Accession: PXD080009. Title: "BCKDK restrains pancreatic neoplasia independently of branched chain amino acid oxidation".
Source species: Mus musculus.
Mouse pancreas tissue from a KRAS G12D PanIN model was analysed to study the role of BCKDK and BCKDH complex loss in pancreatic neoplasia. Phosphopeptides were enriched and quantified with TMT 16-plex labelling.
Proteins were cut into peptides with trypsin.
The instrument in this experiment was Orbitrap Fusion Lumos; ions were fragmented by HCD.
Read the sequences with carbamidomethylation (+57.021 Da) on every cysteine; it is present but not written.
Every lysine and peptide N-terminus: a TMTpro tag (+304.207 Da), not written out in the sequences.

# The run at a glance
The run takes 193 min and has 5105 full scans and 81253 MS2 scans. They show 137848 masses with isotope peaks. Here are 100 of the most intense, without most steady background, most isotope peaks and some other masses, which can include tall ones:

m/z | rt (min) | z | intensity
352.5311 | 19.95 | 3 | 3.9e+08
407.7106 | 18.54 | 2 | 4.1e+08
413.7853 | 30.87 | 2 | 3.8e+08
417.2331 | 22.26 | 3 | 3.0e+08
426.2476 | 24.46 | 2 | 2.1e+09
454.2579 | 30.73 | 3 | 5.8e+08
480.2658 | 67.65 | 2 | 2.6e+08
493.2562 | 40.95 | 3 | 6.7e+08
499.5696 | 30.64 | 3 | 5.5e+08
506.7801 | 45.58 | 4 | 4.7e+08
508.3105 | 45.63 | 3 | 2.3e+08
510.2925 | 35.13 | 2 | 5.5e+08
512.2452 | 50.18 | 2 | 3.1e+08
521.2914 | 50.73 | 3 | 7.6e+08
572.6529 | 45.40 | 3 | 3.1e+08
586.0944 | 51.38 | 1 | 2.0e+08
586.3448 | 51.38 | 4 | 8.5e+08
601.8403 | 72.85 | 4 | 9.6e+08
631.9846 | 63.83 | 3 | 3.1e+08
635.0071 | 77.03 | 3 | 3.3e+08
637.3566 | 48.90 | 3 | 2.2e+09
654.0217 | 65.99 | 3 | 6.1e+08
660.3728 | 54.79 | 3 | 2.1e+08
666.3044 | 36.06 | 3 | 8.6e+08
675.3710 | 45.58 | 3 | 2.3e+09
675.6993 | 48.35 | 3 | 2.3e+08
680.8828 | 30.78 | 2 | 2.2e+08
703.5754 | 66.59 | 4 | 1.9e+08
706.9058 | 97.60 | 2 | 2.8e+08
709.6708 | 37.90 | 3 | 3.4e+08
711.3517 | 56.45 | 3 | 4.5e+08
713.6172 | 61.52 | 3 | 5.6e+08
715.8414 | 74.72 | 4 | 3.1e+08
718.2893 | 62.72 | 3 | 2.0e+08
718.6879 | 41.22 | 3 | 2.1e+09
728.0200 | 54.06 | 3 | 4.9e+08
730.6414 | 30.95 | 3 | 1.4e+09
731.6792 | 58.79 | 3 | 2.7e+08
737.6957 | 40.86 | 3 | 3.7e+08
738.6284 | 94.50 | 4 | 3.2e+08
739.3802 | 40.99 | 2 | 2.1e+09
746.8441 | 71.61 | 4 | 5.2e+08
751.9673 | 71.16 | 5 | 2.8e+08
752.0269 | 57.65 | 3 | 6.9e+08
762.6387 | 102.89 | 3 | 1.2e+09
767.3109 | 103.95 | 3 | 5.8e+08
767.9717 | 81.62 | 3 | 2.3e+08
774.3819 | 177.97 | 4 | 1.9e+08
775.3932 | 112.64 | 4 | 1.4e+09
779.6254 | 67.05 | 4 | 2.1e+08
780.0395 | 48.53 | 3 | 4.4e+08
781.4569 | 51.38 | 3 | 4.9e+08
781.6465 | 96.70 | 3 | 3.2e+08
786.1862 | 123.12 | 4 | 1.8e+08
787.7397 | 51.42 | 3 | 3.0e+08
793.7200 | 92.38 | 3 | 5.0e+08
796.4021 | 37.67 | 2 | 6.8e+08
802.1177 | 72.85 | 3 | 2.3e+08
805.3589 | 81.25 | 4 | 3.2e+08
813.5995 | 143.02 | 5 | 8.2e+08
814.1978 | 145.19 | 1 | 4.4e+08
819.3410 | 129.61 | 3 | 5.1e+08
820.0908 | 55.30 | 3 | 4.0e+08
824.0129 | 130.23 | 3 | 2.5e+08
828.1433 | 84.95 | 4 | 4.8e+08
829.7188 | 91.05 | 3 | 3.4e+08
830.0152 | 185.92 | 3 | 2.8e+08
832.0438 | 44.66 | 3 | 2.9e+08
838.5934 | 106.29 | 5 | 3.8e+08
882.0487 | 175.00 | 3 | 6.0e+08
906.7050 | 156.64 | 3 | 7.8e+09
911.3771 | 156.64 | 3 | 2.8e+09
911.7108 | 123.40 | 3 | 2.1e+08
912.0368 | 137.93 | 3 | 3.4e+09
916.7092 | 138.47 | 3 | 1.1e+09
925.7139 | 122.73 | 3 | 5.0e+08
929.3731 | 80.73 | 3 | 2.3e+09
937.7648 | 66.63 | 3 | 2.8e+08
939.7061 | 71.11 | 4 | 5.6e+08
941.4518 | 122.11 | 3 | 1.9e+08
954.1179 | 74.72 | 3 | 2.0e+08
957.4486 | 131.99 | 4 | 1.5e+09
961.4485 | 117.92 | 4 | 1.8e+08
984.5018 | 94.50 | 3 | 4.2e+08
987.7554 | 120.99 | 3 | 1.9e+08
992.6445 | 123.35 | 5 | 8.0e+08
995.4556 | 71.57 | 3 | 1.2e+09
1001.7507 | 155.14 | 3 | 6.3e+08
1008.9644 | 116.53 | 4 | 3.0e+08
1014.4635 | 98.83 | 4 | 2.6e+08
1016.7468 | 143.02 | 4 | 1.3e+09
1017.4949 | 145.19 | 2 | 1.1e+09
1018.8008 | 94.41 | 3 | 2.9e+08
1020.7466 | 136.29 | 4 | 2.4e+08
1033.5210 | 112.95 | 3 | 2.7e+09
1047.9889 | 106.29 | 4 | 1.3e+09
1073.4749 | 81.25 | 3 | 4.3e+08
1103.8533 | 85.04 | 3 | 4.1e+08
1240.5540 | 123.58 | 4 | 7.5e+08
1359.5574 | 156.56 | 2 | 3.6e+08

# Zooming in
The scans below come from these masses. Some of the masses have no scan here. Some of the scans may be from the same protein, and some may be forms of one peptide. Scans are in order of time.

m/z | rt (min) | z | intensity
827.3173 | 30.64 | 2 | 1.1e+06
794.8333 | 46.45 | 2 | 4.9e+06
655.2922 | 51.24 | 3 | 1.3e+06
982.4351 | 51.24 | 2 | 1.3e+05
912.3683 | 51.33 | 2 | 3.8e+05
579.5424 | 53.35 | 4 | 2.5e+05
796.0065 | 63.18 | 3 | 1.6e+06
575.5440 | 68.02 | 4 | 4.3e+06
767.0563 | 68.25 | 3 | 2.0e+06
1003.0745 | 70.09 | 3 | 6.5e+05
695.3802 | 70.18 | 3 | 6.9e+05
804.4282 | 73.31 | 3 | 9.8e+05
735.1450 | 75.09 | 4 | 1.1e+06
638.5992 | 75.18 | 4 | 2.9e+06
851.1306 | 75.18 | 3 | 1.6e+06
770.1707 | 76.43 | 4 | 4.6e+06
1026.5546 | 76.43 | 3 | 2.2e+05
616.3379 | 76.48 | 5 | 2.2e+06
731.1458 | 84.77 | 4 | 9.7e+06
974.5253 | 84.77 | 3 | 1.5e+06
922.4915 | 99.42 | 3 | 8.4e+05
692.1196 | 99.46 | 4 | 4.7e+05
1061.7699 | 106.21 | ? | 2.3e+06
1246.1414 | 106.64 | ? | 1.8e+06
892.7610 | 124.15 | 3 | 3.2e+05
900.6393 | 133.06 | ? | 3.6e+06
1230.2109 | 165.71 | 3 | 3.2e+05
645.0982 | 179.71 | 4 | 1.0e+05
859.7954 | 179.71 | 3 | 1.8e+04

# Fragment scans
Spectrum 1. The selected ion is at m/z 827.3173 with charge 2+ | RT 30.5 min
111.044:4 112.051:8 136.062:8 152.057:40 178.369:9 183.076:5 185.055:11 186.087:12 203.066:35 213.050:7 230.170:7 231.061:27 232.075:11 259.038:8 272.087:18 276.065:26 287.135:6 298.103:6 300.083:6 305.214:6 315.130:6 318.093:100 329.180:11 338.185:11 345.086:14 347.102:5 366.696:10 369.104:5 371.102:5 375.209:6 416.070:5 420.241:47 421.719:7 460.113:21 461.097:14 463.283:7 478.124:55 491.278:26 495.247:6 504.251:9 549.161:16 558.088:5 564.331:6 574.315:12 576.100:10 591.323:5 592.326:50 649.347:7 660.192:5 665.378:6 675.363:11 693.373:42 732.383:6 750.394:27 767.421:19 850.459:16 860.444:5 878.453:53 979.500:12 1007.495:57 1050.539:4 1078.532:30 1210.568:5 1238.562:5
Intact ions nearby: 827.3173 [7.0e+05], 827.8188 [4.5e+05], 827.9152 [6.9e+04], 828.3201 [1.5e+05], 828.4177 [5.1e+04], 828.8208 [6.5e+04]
Peak annotations:
  416.070 y3
  576.100 y4
  420.241 b1
  491.278 b2
  592.326 b3
  693.373 b4
  750.394 b5
  878.453 b6
  1007.495 b7
  1078.532 b8
  1238.562 b9
  203.066 y2-H3PO4
  318.093 y3-H3PO4
  478.124 y4-H3PO4
  558.088 y4-H2O
  549.161 y5-H3PO4
  574.315 b3-H2O
  675.363 b4-H2O
  732.383 b5-H2O
  860.444 b6-H2O
  463.283 a2
  564.331 a3
  665.378 a4
  850.459 a6
  979.500 a7
  1050.539 a8
  1210.568 a9
  186.087 internal GQ
  232.075 internal AC
  276.065 internal CD
  287.135 internal TGQ
  315.130 internal GQE
  347.102 internal ACD
  305.214 whole tag
Sequences that fit:
#1 DATTGQEACDS[Phospho]D (confidence 0.99)
Source protein: Coiled-coil domain-containing protein 12 (Ccdc12, Q8R344)

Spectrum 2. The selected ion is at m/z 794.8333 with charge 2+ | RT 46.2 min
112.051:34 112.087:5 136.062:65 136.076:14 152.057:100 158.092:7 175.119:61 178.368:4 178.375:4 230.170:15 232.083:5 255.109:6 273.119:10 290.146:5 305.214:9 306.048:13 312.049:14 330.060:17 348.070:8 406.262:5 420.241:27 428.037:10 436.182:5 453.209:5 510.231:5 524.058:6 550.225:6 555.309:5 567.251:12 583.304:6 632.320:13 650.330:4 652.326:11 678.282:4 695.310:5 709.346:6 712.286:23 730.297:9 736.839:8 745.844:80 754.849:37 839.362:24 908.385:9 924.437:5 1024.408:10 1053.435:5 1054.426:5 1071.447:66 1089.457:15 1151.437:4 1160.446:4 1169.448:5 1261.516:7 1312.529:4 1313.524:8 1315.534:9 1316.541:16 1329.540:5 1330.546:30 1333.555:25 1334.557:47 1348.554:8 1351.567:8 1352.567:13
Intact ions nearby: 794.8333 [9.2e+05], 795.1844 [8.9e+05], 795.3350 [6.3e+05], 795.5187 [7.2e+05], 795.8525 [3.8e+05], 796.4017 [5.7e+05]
Peak annotations:
  175.119 y1
  290.146 y2
  453.209 y3
  510.231 y4
  567.251 y5
  695.310 y6
  839.362 y8
  420.241 b1
  583.304 b2
  158.092 y1-NH3
  273.119 y2-NH3
  436.182 y3-NH3
  550.225 y5-NH3
  678.282 y6-NH3
  908.385 y9-H3PO4
  1071.447 y10-H3PO4
  652.326 b3-H3PO4
  709.346 b4-H3PO4
  924.437 b6-H3PO4
  555.309 a2
  745.844 parent-H3PO4^2+
  112.087 immonium R-NH3
  136.076 immonium Y
  305.214 whole tag
Sequences that fit:
#1 DYS[Phospho]GSQGGYDR (confidence 0.98)
Source protein: RNA-binding protein 3 (Rbm3, O89086)

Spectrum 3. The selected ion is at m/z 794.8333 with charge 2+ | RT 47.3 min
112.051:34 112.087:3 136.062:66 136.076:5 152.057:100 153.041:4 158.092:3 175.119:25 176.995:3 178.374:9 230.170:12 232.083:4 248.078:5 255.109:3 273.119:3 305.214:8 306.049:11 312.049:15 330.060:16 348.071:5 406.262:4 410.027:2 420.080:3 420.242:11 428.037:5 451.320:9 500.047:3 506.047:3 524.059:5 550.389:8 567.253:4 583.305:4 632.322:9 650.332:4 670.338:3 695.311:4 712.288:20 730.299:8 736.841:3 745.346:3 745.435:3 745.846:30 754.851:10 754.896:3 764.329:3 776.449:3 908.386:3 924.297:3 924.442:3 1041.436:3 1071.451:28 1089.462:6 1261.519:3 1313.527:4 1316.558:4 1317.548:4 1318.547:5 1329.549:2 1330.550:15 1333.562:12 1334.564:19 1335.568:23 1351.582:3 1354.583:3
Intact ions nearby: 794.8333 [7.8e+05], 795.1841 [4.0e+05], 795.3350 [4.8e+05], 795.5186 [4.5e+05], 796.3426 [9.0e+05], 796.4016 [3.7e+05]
The same precursor as scan 2. A modification may sit on another residue here, which would move the fragments between the two sites. The peaks in common include that scan's b1, b2, y1, y5 and y6.
Peak annotations:
  175.119 y1
  567.253 y5
  695.311 y6
  420.242 b1
  583.305 b2
  670.338 b3
  158.092 y1-NH3
  273.119 y2-NH3
  764.329 y7-H3PO4
  908.386 y9-H3PO4
  1071.451 y10-H3PO4
  924.442 b6-H3PO4
  745.846 parent-H3PO4^2+
  112.087 immonium R-NH3
  136.076 immonium Y
  305.214 whole tag
Sequences that fit:
#1 DYSGS[Phospho]QGGYDR (confidence 0.98)
Source protein: RNA-binding protein 3 (Rbm3, O89086)

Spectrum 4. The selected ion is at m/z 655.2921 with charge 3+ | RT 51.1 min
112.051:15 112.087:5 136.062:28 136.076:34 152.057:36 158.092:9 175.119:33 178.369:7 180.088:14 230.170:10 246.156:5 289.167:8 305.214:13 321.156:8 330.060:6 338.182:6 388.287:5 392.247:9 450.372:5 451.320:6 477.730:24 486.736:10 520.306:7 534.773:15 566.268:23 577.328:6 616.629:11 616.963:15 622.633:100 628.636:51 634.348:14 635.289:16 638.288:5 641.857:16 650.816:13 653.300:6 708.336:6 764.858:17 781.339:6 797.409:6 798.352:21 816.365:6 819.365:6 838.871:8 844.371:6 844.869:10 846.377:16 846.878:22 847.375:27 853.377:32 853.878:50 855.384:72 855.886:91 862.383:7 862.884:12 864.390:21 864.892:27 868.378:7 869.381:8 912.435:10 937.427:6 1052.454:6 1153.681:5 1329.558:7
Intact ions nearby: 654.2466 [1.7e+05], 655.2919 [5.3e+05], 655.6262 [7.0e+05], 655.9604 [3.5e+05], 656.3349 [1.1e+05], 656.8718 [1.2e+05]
Peak annotations:
  175.119 y1
  338.182 y2
  566.268 y5
  392.247 b1
  520.306 b2
  577.328 b3
  634.348 b4
  797.409 b5
  912.435 b6
  534.773 b7^2+
  158.092 y1-NH3
  321.156 y2-NH3
  635.289 y6-H3PO4
  798.352 y7-H3PO4
  477.730 y8-H3PO4^2+
  650.816 b9-H3PO4^2+
  764.858 b12-H3PO4^2+
  622.633 parent-H3PO4^3+
  112.087 immonium R-NH3
  136.076 immonium Y
  305.214 whole tag
Sequences that fit:
#1 SQGGYDRYS[Phospho]GGNYR (confidence 0.99)
Source protein: RNA-binding protein 3 (Rbm3, O89086)

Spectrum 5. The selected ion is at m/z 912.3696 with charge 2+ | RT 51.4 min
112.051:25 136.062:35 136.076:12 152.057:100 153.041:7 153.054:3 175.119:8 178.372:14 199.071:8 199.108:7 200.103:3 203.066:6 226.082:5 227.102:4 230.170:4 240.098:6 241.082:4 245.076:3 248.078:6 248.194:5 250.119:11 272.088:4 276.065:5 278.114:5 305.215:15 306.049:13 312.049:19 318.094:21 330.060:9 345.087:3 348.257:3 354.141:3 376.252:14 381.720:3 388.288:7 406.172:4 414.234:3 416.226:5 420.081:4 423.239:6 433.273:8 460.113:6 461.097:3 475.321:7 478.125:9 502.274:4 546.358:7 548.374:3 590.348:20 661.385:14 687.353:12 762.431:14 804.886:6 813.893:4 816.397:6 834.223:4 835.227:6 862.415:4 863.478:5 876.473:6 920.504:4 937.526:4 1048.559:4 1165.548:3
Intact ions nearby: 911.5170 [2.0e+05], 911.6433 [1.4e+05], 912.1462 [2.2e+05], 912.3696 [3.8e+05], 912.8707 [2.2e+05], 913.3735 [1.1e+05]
Against scan 1, this peptide measures about 170.10 Da heavier. Moved by the same mass: scan 1's b1 to 590.348 (b3 here), b2 to 661.385 (b4 here), b3 to 762.431 (b5 here), b4 to 863.478 (b6 here), b5 to 920.504 (b7 here).
Peak annotations:
  376.252 b1
  475.321 b2
  590.348 b3
  661.385 b4
  762.431 b5
  863.478 b6
  920.504 b7
  1048.559 b8
  203.066 y2-H3PO4
  318.094 y3-H3PO4
  478.125 y4-H3PO4
  348.257 a1
  305.215 whole tag
Sequences that fit:
#1 AVDATTGQEACDS[Phospho]D (confidence 0.99)
Source protein: Coiled-coil domain-containing protein 12 (Ccdc12, Q8R344)

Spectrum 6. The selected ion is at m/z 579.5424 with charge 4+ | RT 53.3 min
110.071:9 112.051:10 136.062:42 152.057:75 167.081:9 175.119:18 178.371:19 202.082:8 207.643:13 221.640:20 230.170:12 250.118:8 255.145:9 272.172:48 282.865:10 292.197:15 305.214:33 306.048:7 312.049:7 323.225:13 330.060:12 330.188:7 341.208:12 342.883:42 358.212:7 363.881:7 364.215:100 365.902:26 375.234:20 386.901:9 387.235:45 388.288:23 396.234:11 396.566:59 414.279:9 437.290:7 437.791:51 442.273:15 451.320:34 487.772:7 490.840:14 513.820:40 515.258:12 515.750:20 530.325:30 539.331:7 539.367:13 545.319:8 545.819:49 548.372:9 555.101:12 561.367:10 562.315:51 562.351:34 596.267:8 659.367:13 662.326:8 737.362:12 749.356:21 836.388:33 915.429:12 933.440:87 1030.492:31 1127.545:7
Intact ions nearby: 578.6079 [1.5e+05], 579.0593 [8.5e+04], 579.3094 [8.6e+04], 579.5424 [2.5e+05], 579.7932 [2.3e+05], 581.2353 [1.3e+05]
Peak annotations:
  175.119 y1
  272.172 y2
  515.258 y4
  662.326 y5
  749.356 y6
  836.388 y7
  933.440 y8
  1030.492 y9
  515.750 y9^2+
  1127.545 y10
  442.273 b1
  221.640 b1^2+
  437.791 b2^2+
  292.197 b2^3+
  341.208 b3^3+
  255.145 y2-NH3
  915.429 y8-H2O
  545.819 b4-H3PO4^2+
  414.279 a1
  110.071 immonium H
  305.214 whole tag
Sequences that fit:
#1 HKM[Oxidation]S[Phospho]PPPSSFNEPR (confidence 0.99)
Source protein: Ribonucleoprotein PTB-binding 1 (Raver1, Q9CW46)

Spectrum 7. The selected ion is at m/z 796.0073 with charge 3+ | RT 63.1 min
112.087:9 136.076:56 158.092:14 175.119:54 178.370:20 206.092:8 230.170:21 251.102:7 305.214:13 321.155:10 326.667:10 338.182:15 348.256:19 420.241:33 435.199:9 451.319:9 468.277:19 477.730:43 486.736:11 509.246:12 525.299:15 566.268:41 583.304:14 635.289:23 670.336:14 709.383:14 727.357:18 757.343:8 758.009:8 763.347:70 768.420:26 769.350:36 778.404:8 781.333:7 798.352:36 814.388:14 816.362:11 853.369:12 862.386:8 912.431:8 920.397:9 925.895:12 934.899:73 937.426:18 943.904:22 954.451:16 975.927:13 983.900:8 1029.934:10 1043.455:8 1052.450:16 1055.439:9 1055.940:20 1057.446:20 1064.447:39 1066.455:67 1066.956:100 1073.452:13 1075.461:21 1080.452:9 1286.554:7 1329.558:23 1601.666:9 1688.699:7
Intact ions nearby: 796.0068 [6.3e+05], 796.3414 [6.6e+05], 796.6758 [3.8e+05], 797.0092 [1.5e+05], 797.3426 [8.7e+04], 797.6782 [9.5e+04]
Against scan 4, the neutral mass is about 422.15 Da heavier. The peaks in common include that scan's y1, y2 and y5. Moved by the same mass: scan 4's b1 to 814.388 (b5 here).
Peak annotations:
  175.119 y1
  338.182 y2
  509.246 y4
  566.268 y5
  420.241 b1
  583.304 b2
  670.336 b3
  727.357 b4
  814.388 b5
  158.092 y1-NH3
  321.155 y2-NH3
  435.199 y3-NH3
  635.289 y6-H3PO4
  798.352 y7-H3PO4
  954.451 y8-H3PO4
  477.730 y8-H3PO4^2+
  853.369 y16-H3PO4^2+
  934.899 y17-H3PO4^2+
  975.927 b16-H3PO4^2+
  763.347 parent-H3PO4^3+
  251.102 internal YS
  112.087 immonium R-NH3
  136.076 immonium Y
  305.214 whole tag
Sequences that fit:
#1 DYSGSQGGYDRYS[Phospho]GGNYR (confidence 0.99)
Source protein: RNA-binding protein 3 (Rbm3, O89086)

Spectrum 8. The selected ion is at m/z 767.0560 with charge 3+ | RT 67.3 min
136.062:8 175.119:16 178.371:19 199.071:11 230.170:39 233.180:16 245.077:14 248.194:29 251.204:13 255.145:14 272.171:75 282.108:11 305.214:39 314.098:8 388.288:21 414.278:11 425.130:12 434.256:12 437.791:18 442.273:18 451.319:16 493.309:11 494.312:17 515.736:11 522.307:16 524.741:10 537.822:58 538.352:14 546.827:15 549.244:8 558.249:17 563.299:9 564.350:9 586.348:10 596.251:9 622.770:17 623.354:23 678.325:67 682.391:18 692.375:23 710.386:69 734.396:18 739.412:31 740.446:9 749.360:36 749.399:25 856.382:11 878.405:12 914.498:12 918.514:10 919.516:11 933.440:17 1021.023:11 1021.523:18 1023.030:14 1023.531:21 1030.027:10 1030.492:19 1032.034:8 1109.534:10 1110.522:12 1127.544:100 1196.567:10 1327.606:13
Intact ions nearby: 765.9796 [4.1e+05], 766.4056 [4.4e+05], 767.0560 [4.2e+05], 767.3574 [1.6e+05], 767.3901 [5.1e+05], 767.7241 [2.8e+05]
Against scan 6, the neutral mass is about 15.99 Da lighter. The peaks in common include scan 6's b1, b2^2+, y1, y2, y6, y8, y9 and y10.
Peak annotations:
  175.119 y1
  272.171 y2
  749.360 y6
  933.440 y8
  1030.492 y9
  1127.544 y10
  442.273 b1
  437.791 b2^2+
  255.145 y2-NH3
  1109.534 y10-H2O
  1110.522 y10-NH3
  1196.567 y11-H3PO4
  1327.606 y12-H3PO4
  537.822 b4-H3PO4^2+
  586.348 b5-H3PO4^2+
  414.278 a1
  734.396 parent-H3PO4^3+
  305.214 whole tag
Sequences that fit:
#1 HKMS[Phospho]PPPSSFNEPR (confidence 0.99)
Source protein: Ribonucleoprotein PTB-binding 1 (Raver1, Q9CW46)

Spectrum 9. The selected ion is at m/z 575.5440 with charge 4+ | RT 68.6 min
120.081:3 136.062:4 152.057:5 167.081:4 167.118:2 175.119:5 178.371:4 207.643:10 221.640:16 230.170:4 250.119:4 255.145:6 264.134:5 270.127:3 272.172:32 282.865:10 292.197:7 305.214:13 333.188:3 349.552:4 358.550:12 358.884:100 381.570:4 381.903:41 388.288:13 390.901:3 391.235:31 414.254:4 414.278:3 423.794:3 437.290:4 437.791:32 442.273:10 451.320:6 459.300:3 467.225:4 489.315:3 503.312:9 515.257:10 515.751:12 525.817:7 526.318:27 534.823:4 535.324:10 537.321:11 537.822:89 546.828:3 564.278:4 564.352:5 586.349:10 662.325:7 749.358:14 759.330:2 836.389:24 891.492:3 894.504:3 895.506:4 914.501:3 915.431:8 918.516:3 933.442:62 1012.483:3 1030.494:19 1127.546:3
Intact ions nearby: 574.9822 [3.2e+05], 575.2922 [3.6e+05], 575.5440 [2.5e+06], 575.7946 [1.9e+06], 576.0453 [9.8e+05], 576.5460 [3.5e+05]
Same neutral mass as scan 8, at another charge. The peaks in common include scan 8's b1, b2^2+, y1, y2, y6, y8, y9 and y10.
Peak annotations:
  175.119 y1
  272.172 y2
  515.257 y4
  662.325 y5
  749.358 y6
  836.389 y7
  933.442 y8
  467.225 y8^2+
  1030.494 y9
  515.751 y9^2+
  1127.546 y10
  564.278 y10^2+
  442.273 b1
  221.640 b1^2+
  437.791 b2^2+
  292.197 b2^3+
  503.312 b3^2+
  255.145 y2-NH3
  915.431 y8-H2O
  1012.483 y9-H2O
  537.822 b4-H3PO4^2+
  586.349 b5-H3PO4^2+
  414.278 a1
  564.352 internal KM
  120.081 immonium F
  305.214 whole tag
Sequences that fit:
#1 HKMS[Phospho]PPPSSFNEPR (confidence 0.99)
Source protein: Ribonucleoprotein PTB-binding 1 (Raver1, Q9CW46)

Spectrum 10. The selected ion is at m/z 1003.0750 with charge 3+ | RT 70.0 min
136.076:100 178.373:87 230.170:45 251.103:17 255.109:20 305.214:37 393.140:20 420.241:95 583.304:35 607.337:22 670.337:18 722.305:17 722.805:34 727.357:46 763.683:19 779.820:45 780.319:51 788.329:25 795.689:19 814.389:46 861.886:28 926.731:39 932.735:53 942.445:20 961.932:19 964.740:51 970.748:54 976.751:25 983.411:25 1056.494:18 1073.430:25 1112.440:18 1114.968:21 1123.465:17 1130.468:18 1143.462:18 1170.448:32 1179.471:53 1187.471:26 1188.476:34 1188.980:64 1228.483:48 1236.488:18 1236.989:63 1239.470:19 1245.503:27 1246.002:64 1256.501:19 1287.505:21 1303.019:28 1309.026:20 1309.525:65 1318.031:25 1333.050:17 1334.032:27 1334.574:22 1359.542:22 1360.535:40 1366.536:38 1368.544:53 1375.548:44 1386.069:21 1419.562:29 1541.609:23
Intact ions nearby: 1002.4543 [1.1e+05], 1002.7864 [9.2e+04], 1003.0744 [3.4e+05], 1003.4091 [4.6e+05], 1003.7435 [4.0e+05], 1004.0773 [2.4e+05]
Compared with scan 7, the neutral mass is about 621.20 Da heavier. The peaks in common include that scan's b1, b2, b3, b4 and b5. Moved by the same mass: scan 7's y5 to 1187.471 (y10 here).
Peak annotations:
  1073.430 y8
  1187.471 y10
  420.241 b1
  583.304 b2
  670.337 b3
  727.357 b4
  814.389 b5
  942.445 b6
  1056.494 b8
  1334.574 b10
  393.140 y3-H2O
  1112.440 y9-H2O
  1170.448 y10-NH3
  1256.501 y11-H3PO4
  1419.562 y12-H3PO4
  788.329 y13-H3PO4^2+
  1245.503 y22-H3PO4^2+
  861.886 b13-H3PO4^2+
  136.076 immonium Y
  305.214 whole tag
  1188.476 y10 iso1
  1246.002 y22-H3PO4^2+ iso1
Sequences that fit:
#1 DYSGSQGGYDRYS[Phospho]GGNYRDNYDN (confidence 0.99)
Source protein: RNA-binding protein 3 (Rbm3, O89086)

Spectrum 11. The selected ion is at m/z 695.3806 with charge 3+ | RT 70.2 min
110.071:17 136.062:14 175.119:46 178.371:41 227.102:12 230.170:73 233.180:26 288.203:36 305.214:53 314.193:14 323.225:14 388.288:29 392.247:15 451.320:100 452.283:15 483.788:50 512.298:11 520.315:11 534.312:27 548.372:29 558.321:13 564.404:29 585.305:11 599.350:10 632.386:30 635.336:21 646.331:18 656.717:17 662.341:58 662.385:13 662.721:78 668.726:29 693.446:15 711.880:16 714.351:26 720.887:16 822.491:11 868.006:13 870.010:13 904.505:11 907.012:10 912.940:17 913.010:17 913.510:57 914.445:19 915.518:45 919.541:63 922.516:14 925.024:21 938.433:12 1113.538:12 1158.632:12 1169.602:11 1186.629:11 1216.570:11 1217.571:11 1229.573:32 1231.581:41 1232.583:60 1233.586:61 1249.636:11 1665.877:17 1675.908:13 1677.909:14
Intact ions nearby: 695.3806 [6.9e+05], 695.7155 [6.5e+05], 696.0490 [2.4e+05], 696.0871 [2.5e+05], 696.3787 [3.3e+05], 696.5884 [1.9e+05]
Peak annotations:
  451.320 y1
  564.404 y2
  693.446 y3
  822.491 y4
  919.541 y5
  1249.636 y8-H3PO4
  483.788 b3-H3PO4^2+
  534.312 b4-H3PO4^2+
  711.880 b7-H3PO4^2+
  662.721 parent-H3PO4^3+
  305.214 whole tag
Sequences that fit:
#1 KCS[Phospho]TPEEIK (confidence 0.90)
#2 KCST[Phospho]PEEIK (confidence 0.10)
The site of the modification is ambiguous.
Source protein: Destrin (Dstn, Q9R0P5)

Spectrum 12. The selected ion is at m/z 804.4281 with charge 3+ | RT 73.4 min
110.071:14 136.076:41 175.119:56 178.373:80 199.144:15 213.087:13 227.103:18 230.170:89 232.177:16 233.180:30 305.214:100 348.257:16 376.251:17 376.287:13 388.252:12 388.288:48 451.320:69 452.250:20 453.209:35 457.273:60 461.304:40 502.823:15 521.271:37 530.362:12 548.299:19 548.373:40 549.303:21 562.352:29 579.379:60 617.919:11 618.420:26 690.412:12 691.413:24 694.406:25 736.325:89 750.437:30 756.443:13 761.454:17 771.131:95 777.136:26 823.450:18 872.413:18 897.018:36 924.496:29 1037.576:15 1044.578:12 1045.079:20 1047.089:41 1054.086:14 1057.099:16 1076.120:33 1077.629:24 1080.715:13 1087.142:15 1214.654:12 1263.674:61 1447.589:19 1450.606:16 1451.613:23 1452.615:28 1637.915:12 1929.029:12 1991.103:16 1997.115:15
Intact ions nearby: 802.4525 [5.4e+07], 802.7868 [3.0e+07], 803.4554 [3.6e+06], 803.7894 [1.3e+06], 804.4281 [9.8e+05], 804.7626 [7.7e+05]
Peak annotations:
  451.320 y1
  579.379 y2
  694.406 y3
  823.450 y4
  924.496 y5
  1037.576 y6
  1263.674 y8
  897.018 y10^2+
  452.250 b1
  562.352 y2-NH3
  521.271 b2-H3PO4
  305.214 whole tag
Sequences that fit:
#1 M[Oxidation]S[Phospho]PKPELTEDQK (confidence 0.99)
Source protein: Centrin-2 (Cetn2, Q9R1K9)

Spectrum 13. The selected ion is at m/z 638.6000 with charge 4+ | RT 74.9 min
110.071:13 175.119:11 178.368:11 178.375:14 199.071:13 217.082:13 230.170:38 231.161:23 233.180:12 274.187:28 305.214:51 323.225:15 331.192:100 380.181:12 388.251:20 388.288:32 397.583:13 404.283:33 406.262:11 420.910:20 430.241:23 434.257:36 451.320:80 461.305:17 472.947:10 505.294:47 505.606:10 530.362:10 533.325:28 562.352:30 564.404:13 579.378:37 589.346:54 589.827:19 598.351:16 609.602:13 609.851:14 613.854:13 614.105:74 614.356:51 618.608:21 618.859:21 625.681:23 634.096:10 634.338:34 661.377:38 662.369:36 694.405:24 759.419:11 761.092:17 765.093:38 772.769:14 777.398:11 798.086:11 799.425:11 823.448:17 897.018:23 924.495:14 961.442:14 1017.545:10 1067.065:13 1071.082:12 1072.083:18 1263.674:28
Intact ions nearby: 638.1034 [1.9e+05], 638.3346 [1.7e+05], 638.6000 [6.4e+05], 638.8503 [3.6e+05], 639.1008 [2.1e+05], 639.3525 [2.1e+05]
Compared with scan 12, this peptide measures about 140.11 Da heavier. Shared peaks include that scan's y1, y2, y3, y4, y5, y8 and y10^2+.
Peak annotations:
  451.320 y1
  579.378 y2
  694.405 y3
  823.448 y4
  924.495 y5
  1263.674 y8
  897.018 y10^2+
  598.351 y10^3+
  231.161 b1^2+
  380.181 b3^2+
  430.241 b5^3+
  505.606 b7^3+
  562.352 y2-NH3
  661.377 b3-H3PO4
  331.192 b3-H3PO4^2+
  614.105 parent-H3PO4^4+
  634.096 parent-H2O^4+
  634.338 parent-NH3^4+
  305.214 whole tag
  614.356 parent-H3PO4^4+ iso1
Sequences that fit:
#1 RMS[Phospho]PKPELTEDQK (confidence 0.99)
Source protein: Centrin-2 (Cetn2, Q9R1K9)

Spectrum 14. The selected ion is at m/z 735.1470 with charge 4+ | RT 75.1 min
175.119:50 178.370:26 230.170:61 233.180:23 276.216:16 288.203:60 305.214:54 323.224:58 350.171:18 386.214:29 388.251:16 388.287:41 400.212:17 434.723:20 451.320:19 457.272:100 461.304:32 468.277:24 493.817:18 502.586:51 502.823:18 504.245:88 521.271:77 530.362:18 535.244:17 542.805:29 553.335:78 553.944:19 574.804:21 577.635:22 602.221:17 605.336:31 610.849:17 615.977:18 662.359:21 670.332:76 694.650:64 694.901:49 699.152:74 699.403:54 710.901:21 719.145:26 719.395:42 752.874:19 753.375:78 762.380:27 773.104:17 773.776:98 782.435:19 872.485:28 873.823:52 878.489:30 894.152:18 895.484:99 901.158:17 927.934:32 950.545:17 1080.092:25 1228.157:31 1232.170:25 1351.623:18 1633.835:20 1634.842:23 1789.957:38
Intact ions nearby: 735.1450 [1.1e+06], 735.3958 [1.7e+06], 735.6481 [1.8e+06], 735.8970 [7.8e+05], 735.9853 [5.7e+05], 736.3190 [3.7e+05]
Peak annotations:
  175.119 y1
  288.203 y2
  553.335 y6^2+
  610.849 y7^2+
  782.435 y10^2+
  1789.957 y12
  895.484 y12^2+
  773.776 y14^3+
  574.804 b4^2+
  521.271 b2-H3PO4
  719.145 parent-CH4SO^4+
  305.214 whole tag
  719.395 parent-CH4SO^4+ iso1
Sequences that fit:
#1 M[Oxidation]S[Phospho]PKPELTEDQKQEIR (confidence 0.90)
Source protein: Centrin-2 (Cetn2, Q9R1K9)

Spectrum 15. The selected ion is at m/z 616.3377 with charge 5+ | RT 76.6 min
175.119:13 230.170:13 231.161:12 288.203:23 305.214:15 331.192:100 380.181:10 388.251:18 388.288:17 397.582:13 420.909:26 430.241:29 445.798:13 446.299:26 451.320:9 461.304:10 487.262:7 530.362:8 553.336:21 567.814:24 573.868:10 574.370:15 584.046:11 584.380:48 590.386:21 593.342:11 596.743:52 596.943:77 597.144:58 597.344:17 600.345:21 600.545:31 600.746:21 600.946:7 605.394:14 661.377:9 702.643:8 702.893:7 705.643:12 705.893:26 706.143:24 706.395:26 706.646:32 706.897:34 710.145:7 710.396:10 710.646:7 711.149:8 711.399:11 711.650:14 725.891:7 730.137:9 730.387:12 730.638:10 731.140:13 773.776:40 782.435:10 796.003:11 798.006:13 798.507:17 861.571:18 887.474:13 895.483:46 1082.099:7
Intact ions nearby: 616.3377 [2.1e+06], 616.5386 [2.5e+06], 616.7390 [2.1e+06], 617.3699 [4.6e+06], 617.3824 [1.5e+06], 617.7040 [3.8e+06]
Relative to scan 13, this peptide measures about 526.28 Da heavier. Recurring here: scan 13's b1^2+, b3^2+ and b5^3+. Shifted by that mass, divided by the ion's charge: scan 13's y10^3+ to 773.776 (y14^3+ here).
Peak annotations:
  175.119 y1
  288.203 y2
  553.336 y6^2+
  725.891 y9^2+
  782.435 y10^2+
  895.483 y12^2+
  773.776 y14^3+
  231.161 b1^2+
  380.181 b3^2+
  430.241 b5^3+
  661.377 b3-H3PO4
  331.192 b3-H3PO4^2+
  596.743 parent-H3PO4^5+
  305.214 whole tag
  596.943 parent-H3PO4^5+ iso1
  597.144 parent-H3PO4^5+ iso2
  597.344 parent-H3PO4^5+ iso3
Sequences that fit:
#1 RMS[Phospho]PKPELTEDQKQEIR (confidence 0.99)
Source protein: Centrin-2 (Cetn2, Q9R1K9)

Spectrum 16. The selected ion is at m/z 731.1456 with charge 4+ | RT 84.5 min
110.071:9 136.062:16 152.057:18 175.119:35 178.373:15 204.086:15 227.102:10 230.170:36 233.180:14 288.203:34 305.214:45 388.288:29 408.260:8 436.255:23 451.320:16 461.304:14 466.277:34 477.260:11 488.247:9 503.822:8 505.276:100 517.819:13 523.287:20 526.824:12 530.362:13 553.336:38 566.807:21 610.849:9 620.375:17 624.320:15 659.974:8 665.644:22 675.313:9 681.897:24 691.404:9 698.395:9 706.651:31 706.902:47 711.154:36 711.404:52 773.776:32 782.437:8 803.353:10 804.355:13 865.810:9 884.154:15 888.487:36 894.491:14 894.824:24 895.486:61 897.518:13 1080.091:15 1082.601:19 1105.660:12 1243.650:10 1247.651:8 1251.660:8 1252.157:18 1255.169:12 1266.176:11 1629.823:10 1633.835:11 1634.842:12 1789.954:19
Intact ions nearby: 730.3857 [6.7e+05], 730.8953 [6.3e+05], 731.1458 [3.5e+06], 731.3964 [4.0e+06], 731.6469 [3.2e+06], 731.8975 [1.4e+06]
Compared with scan 14, this peptide measures about 16.01 Da lighter. The peaks in common include that scan's y1, y2, y6^2+, y7^2+, y10^2+, y12, y12^2+ and y14^3+. Shifted by that mass, divided by the ion's charge: that scan's b4^2+ to 566.807.
Peak annotations:
  175.119 y1
  288.203 y2
  1105.660 y6
  553.336 y6^2+
  610.849 y7^2+
  782.437 y10^2+
  1789.954 y12
  895.486 y12^2+
  773.776 y14^3+
  1243.650 y15^2+
  436.255 b1
  566.807 b4^2+
  505.276 b2-H3PO4
  517.819 b4-H3PO4^2+
  408.260 a1
  706.651 parent-H3PO4^4+
  305.214 whole tag
  706.902 parent-H3PO4^4+ iso1
Sequences that fit:
#1 MS[Phospho]PKPELTEDQKQEIR (confidence 0.99)
Source protein: Centrin-2 (Cetn2, Q9R1K9)

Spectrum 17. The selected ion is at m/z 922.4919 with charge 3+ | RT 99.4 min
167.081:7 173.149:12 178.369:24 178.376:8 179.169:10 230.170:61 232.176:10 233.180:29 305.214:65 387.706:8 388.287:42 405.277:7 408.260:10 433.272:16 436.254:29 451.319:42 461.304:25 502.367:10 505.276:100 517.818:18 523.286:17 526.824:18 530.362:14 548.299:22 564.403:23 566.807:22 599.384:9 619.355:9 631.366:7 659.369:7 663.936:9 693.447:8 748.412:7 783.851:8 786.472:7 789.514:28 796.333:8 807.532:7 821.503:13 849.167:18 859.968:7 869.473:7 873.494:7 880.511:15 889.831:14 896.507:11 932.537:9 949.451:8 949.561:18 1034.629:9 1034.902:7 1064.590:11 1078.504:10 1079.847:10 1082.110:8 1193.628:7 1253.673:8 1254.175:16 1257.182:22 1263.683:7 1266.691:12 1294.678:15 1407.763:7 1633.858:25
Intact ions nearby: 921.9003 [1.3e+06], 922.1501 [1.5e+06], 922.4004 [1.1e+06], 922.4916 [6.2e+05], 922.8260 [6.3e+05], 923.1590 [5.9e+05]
Against scan 16, the neutral mass is about 156.10 Da lighter. Recurring here: scan 16's b1 and b4^2+. Moved by the same mass: scan 16's y6 to 949.561 (y5 here), y12 to 1633.858 (y11 here).
Peak annotations:
  821.503 y4
  949.561 y5
  1064.590 y6
  1193.628 y7
  1294.678 y8
  1407.763 y9
  1633.858 y11
  1082.110 y13^2+
  436.254 b1
  566.807 b4^2+
  932.537 y5-NH3
  505.276 b2-H3PO4
  1034.629 b4-H3PO4
  517.818 b4-H3PO4^2+
  859.968 b10-H3PO4^2+
  408.260 a1
  889.831 parent-H3PO4^3+
  305.214 whole tag
Sequences that fit:
#1 MS[Phospho]PKPELTEDQKQEI (confidence 0.98)
Source protein: Centrin-2 (Cetn2, Q9R1K9)

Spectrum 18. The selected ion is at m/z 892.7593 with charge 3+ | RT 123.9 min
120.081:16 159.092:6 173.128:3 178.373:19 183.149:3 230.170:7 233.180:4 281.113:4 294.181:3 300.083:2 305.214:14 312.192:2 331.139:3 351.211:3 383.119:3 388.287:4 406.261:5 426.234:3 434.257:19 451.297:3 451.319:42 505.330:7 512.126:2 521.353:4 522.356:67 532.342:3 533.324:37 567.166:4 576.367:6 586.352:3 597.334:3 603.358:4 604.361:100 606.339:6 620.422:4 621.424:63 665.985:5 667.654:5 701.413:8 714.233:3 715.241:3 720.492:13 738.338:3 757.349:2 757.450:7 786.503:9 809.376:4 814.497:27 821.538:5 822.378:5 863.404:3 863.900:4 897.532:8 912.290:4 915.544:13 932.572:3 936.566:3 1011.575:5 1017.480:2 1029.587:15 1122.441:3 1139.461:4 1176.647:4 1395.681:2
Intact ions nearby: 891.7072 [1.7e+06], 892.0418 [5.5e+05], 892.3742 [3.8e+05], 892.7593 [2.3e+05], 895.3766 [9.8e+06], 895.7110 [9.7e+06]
Peak annotations:
  451.319 y1
  522.356 y2
  621.424 y3
  720.492 y4
  821.538 y5
  936.566 y6
  434.257 b1
  533.324 b2
  604.361 b3
  701.413 b4
  814.497 b5
  915.544 b6
  1029.587 b7
  1176.647 b8
  586.352 b3-H2O
  897.532 b6-H2O
  1011.575 b7-H2O
  406.261 a1
  505.330 a2
  576.367 a3
  786.503 a5
  294.181 internal PLT-H2O
  312.192 internal PLT
  426.234 internal PLTN
  120.081 immonium F
  305.214 whole tag
Sequences that fit:
#1 EVAPLTNFS[Phospho]DS[Phospho]DDTVVAK (confidence 0.99)
Source protein: G patch domain-containing protein 2-like (Gpatch2l, Q6PE65)

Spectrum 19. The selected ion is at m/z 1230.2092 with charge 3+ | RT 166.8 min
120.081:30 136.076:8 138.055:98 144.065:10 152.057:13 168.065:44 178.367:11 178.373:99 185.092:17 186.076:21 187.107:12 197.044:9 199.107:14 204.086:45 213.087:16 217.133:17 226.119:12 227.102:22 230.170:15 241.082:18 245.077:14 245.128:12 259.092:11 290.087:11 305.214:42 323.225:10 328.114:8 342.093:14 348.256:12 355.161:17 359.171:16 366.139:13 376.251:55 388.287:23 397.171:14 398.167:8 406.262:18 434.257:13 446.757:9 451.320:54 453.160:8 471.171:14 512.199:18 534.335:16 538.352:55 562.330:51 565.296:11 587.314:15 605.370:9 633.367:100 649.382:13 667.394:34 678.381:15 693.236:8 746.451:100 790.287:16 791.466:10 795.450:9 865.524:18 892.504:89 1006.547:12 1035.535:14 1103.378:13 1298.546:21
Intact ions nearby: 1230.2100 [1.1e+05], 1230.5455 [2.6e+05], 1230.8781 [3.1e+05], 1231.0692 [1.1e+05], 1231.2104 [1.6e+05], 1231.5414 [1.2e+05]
Peak annotations:
  451.320 y1
  538.352 y2
  667.394 y3
  795.450 y4
  892.504 y5
  446.757 y5^2+
  1006.547 y6
  376.251 b1
  562.330 b2
  633.367 b3
  746.451 b4
  649.382 y3-H2O
  348.256 a1
  534.335 a2
  605.370 a3
  185.092 internal DP-CO
  213.087 internal DP
  217.133 internal FP-CO
  226.119 internal PQ
  245.128 internal FP
  328.114 internal DDP
  355.161 internal PQE
  359.171 internal PFN
  120.081 immonium F
  136.076 immonium Y
  305.214 whole tag
Sequences that fit:
#1 AWALFPPS[Phospho]DDYDDTDDDDPFNPQESK (confidence 0.60)
#2 AWALFPPSDDY[Phospho]DDTDDDDPFNPQESK (confidence 0.20)
#3 AWALFPPSDDYDDT[Phospho]DDDDPFNPQESK (confidence 0.10)
The site of the modification is ambiguous.
Source protein: Protein tweety homolog 1 (Ttyh1, Q9D3A9)

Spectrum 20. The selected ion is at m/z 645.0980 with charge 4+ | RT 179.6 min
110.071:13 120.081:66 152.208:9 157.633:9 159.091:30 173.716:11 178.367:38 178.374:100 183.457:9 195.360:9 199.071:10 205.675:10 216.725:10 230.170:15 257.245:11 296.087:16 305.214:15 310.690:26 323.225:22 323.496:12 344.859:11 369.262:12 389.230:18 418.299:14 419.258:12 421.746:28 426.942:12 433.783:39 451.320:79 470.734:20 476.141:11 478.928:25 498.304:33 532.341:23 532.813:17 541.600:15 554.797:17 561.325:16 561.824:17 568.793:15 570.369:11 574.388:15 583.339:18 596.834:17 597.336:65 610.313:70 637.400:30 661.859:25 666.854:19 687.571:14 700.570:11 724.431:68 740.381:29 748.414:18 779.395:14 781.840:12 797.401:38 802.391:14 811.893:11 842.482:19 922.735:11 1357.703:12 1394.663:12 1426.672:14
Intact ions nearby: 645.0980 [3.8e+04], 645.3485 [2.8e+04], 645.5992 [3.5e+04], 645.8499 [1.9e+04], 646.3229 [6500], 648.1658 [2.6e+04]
Peak annotations:
  451.320 y1
  637.400 y2
  724.431 y3
  419.258 y4^2+
  418.299 b1
  470.734 b5^2+
  568.793 b7^2+
  740.381 b10^2+
  797.401 b11^2+
  310.690 y2-NH3^2+
  842.482 b5-H3PO4
  421.746 b5-H3PO4^2+
  610.313 b8-H2O^2+
  666.854 b9-H2O^2+
  748.414 b11-H3PO4^2+
  110.071 immonium H
  120.081 immonium F
  159.091 immonium W
  305.214 whole tag
Sequences that fit:
#1 LFHGT[Phospho]PVTIENFLSWK (confidence 0.95)
Source protein: RWD domain-containing protein 1 (Rwdd1, Q9CQK7)

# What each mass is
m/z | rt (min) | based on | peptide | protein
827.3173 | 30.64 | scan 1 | DATTGQEACDS[Phospho]D | Ccdc12
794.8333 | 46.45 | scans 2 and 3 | DYS[Phospho]GSQGGYDR | Rbm3
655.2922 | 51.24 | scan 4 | SQGGYDRYS[Phospho]GGNYR | Rbm3
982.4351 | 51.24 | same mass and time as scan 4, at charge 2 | SQGGYDRYS[Phospho]GGNYR | Rbm3
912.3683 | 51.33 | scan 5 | AVDATTGQEACDS[Phospho]D | Ccdc12
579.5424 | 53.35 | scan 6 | HKM[Oxidation]S[Phospho]PPPSSFNEPR | Raver1
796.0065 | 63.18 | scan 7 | DYSGSQGGYDRYS[Phospho]GGNYR | Rbm3
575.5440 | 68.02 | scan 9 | HKMS[Phospho]PPPSSFNEPR | Raver1
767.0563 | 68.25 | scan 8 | HKMS[Phospho]PPPSSFNEPR | Raver1
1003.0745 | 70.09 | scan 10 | DYSGSQGGYDRYS[Phospho]GGNYRDNYDN | Rbm3
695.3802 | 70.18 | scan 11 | KCS[Phospho]TPEEIK (site uncertain) | Dstn
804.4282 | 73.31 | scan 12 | M[Oxidation]S[Phospho]PKPELTEDQK | Cetn2
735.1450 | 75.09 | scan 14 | M[Oxidation]S[Phospho]PKPELTEDQKQEIR | Cetn2
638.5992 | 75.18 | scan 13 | RMS[Phospho]PKPELTEDQK | Cetn2
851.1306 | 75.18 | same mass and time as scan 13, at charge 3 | RMS[Phospho]PKPELTEDQK | Cetn2
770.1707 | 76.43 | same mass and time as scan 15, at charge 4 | RMS[Phospho]PKPELTEDQKQEIR | Cetn2
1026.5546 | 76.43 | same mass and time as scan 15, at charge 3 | RMS[Phospho]PKPELTEDQKQEIR | Cetn2
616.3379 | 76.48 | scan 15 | RMS[Phospho]PKPELTEDQKQEIR | Cetn2
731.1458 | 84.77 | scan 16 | MS[Phospho]PKPELTEDQKQEIR | Cetn2
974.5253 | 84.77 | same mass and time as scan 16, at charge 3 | MS[Phospho]PKPELTEDQKQEIR | Cetn2
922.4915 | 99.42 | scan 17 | MS[Phospho]PKPELTEDQKQEI | Cetn2
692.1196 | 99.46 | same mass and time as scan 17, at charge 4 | MS[Phospho]PKPELTEDQKQEI | Cetn2
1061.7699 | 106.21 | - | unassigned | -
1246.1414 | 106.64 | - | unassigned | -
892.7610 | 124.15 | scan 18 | EVAPLTNFS[Phospho]DS[Phospho]DDTVVAK | Gpatch2l
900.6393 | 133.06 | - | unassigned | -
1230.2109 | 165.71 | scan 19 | AWALFPPS[Phospho]DDYDDTDDDDPFNPQESK (site uncertain) | Ttyh1
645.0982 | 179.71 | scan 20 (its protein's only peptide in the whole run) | LFHGT[Phospho]PVTIENFLSWK | Rwdd1 (rests on one peptide)
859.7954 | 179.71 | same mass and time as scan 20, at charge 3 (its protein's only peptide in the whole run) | LFHGT[Phospho]PVTIENFLSWK | Rwdd1 (rests on one peptide)

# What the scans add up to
- Scans 1 and 5: 2 peptides of Coiled-coil domain-containing protein 12 (Ccdc12, Q8R344). These scans cover residues 153-166 of its 166 residues.
- Scans 2, 3, 4, 7 and 10: 4 peptides of RNA-binding protein 3 (Rbm3, O89086). These scans cover residues 131-153 of its 153 residues.
- Scans 12, 13, 14, 15, 16 and 17: 5 peptides of Centrin-2 (Cetn2, Q9R1K9). These scans cover residues 18-34 of its 172 residues.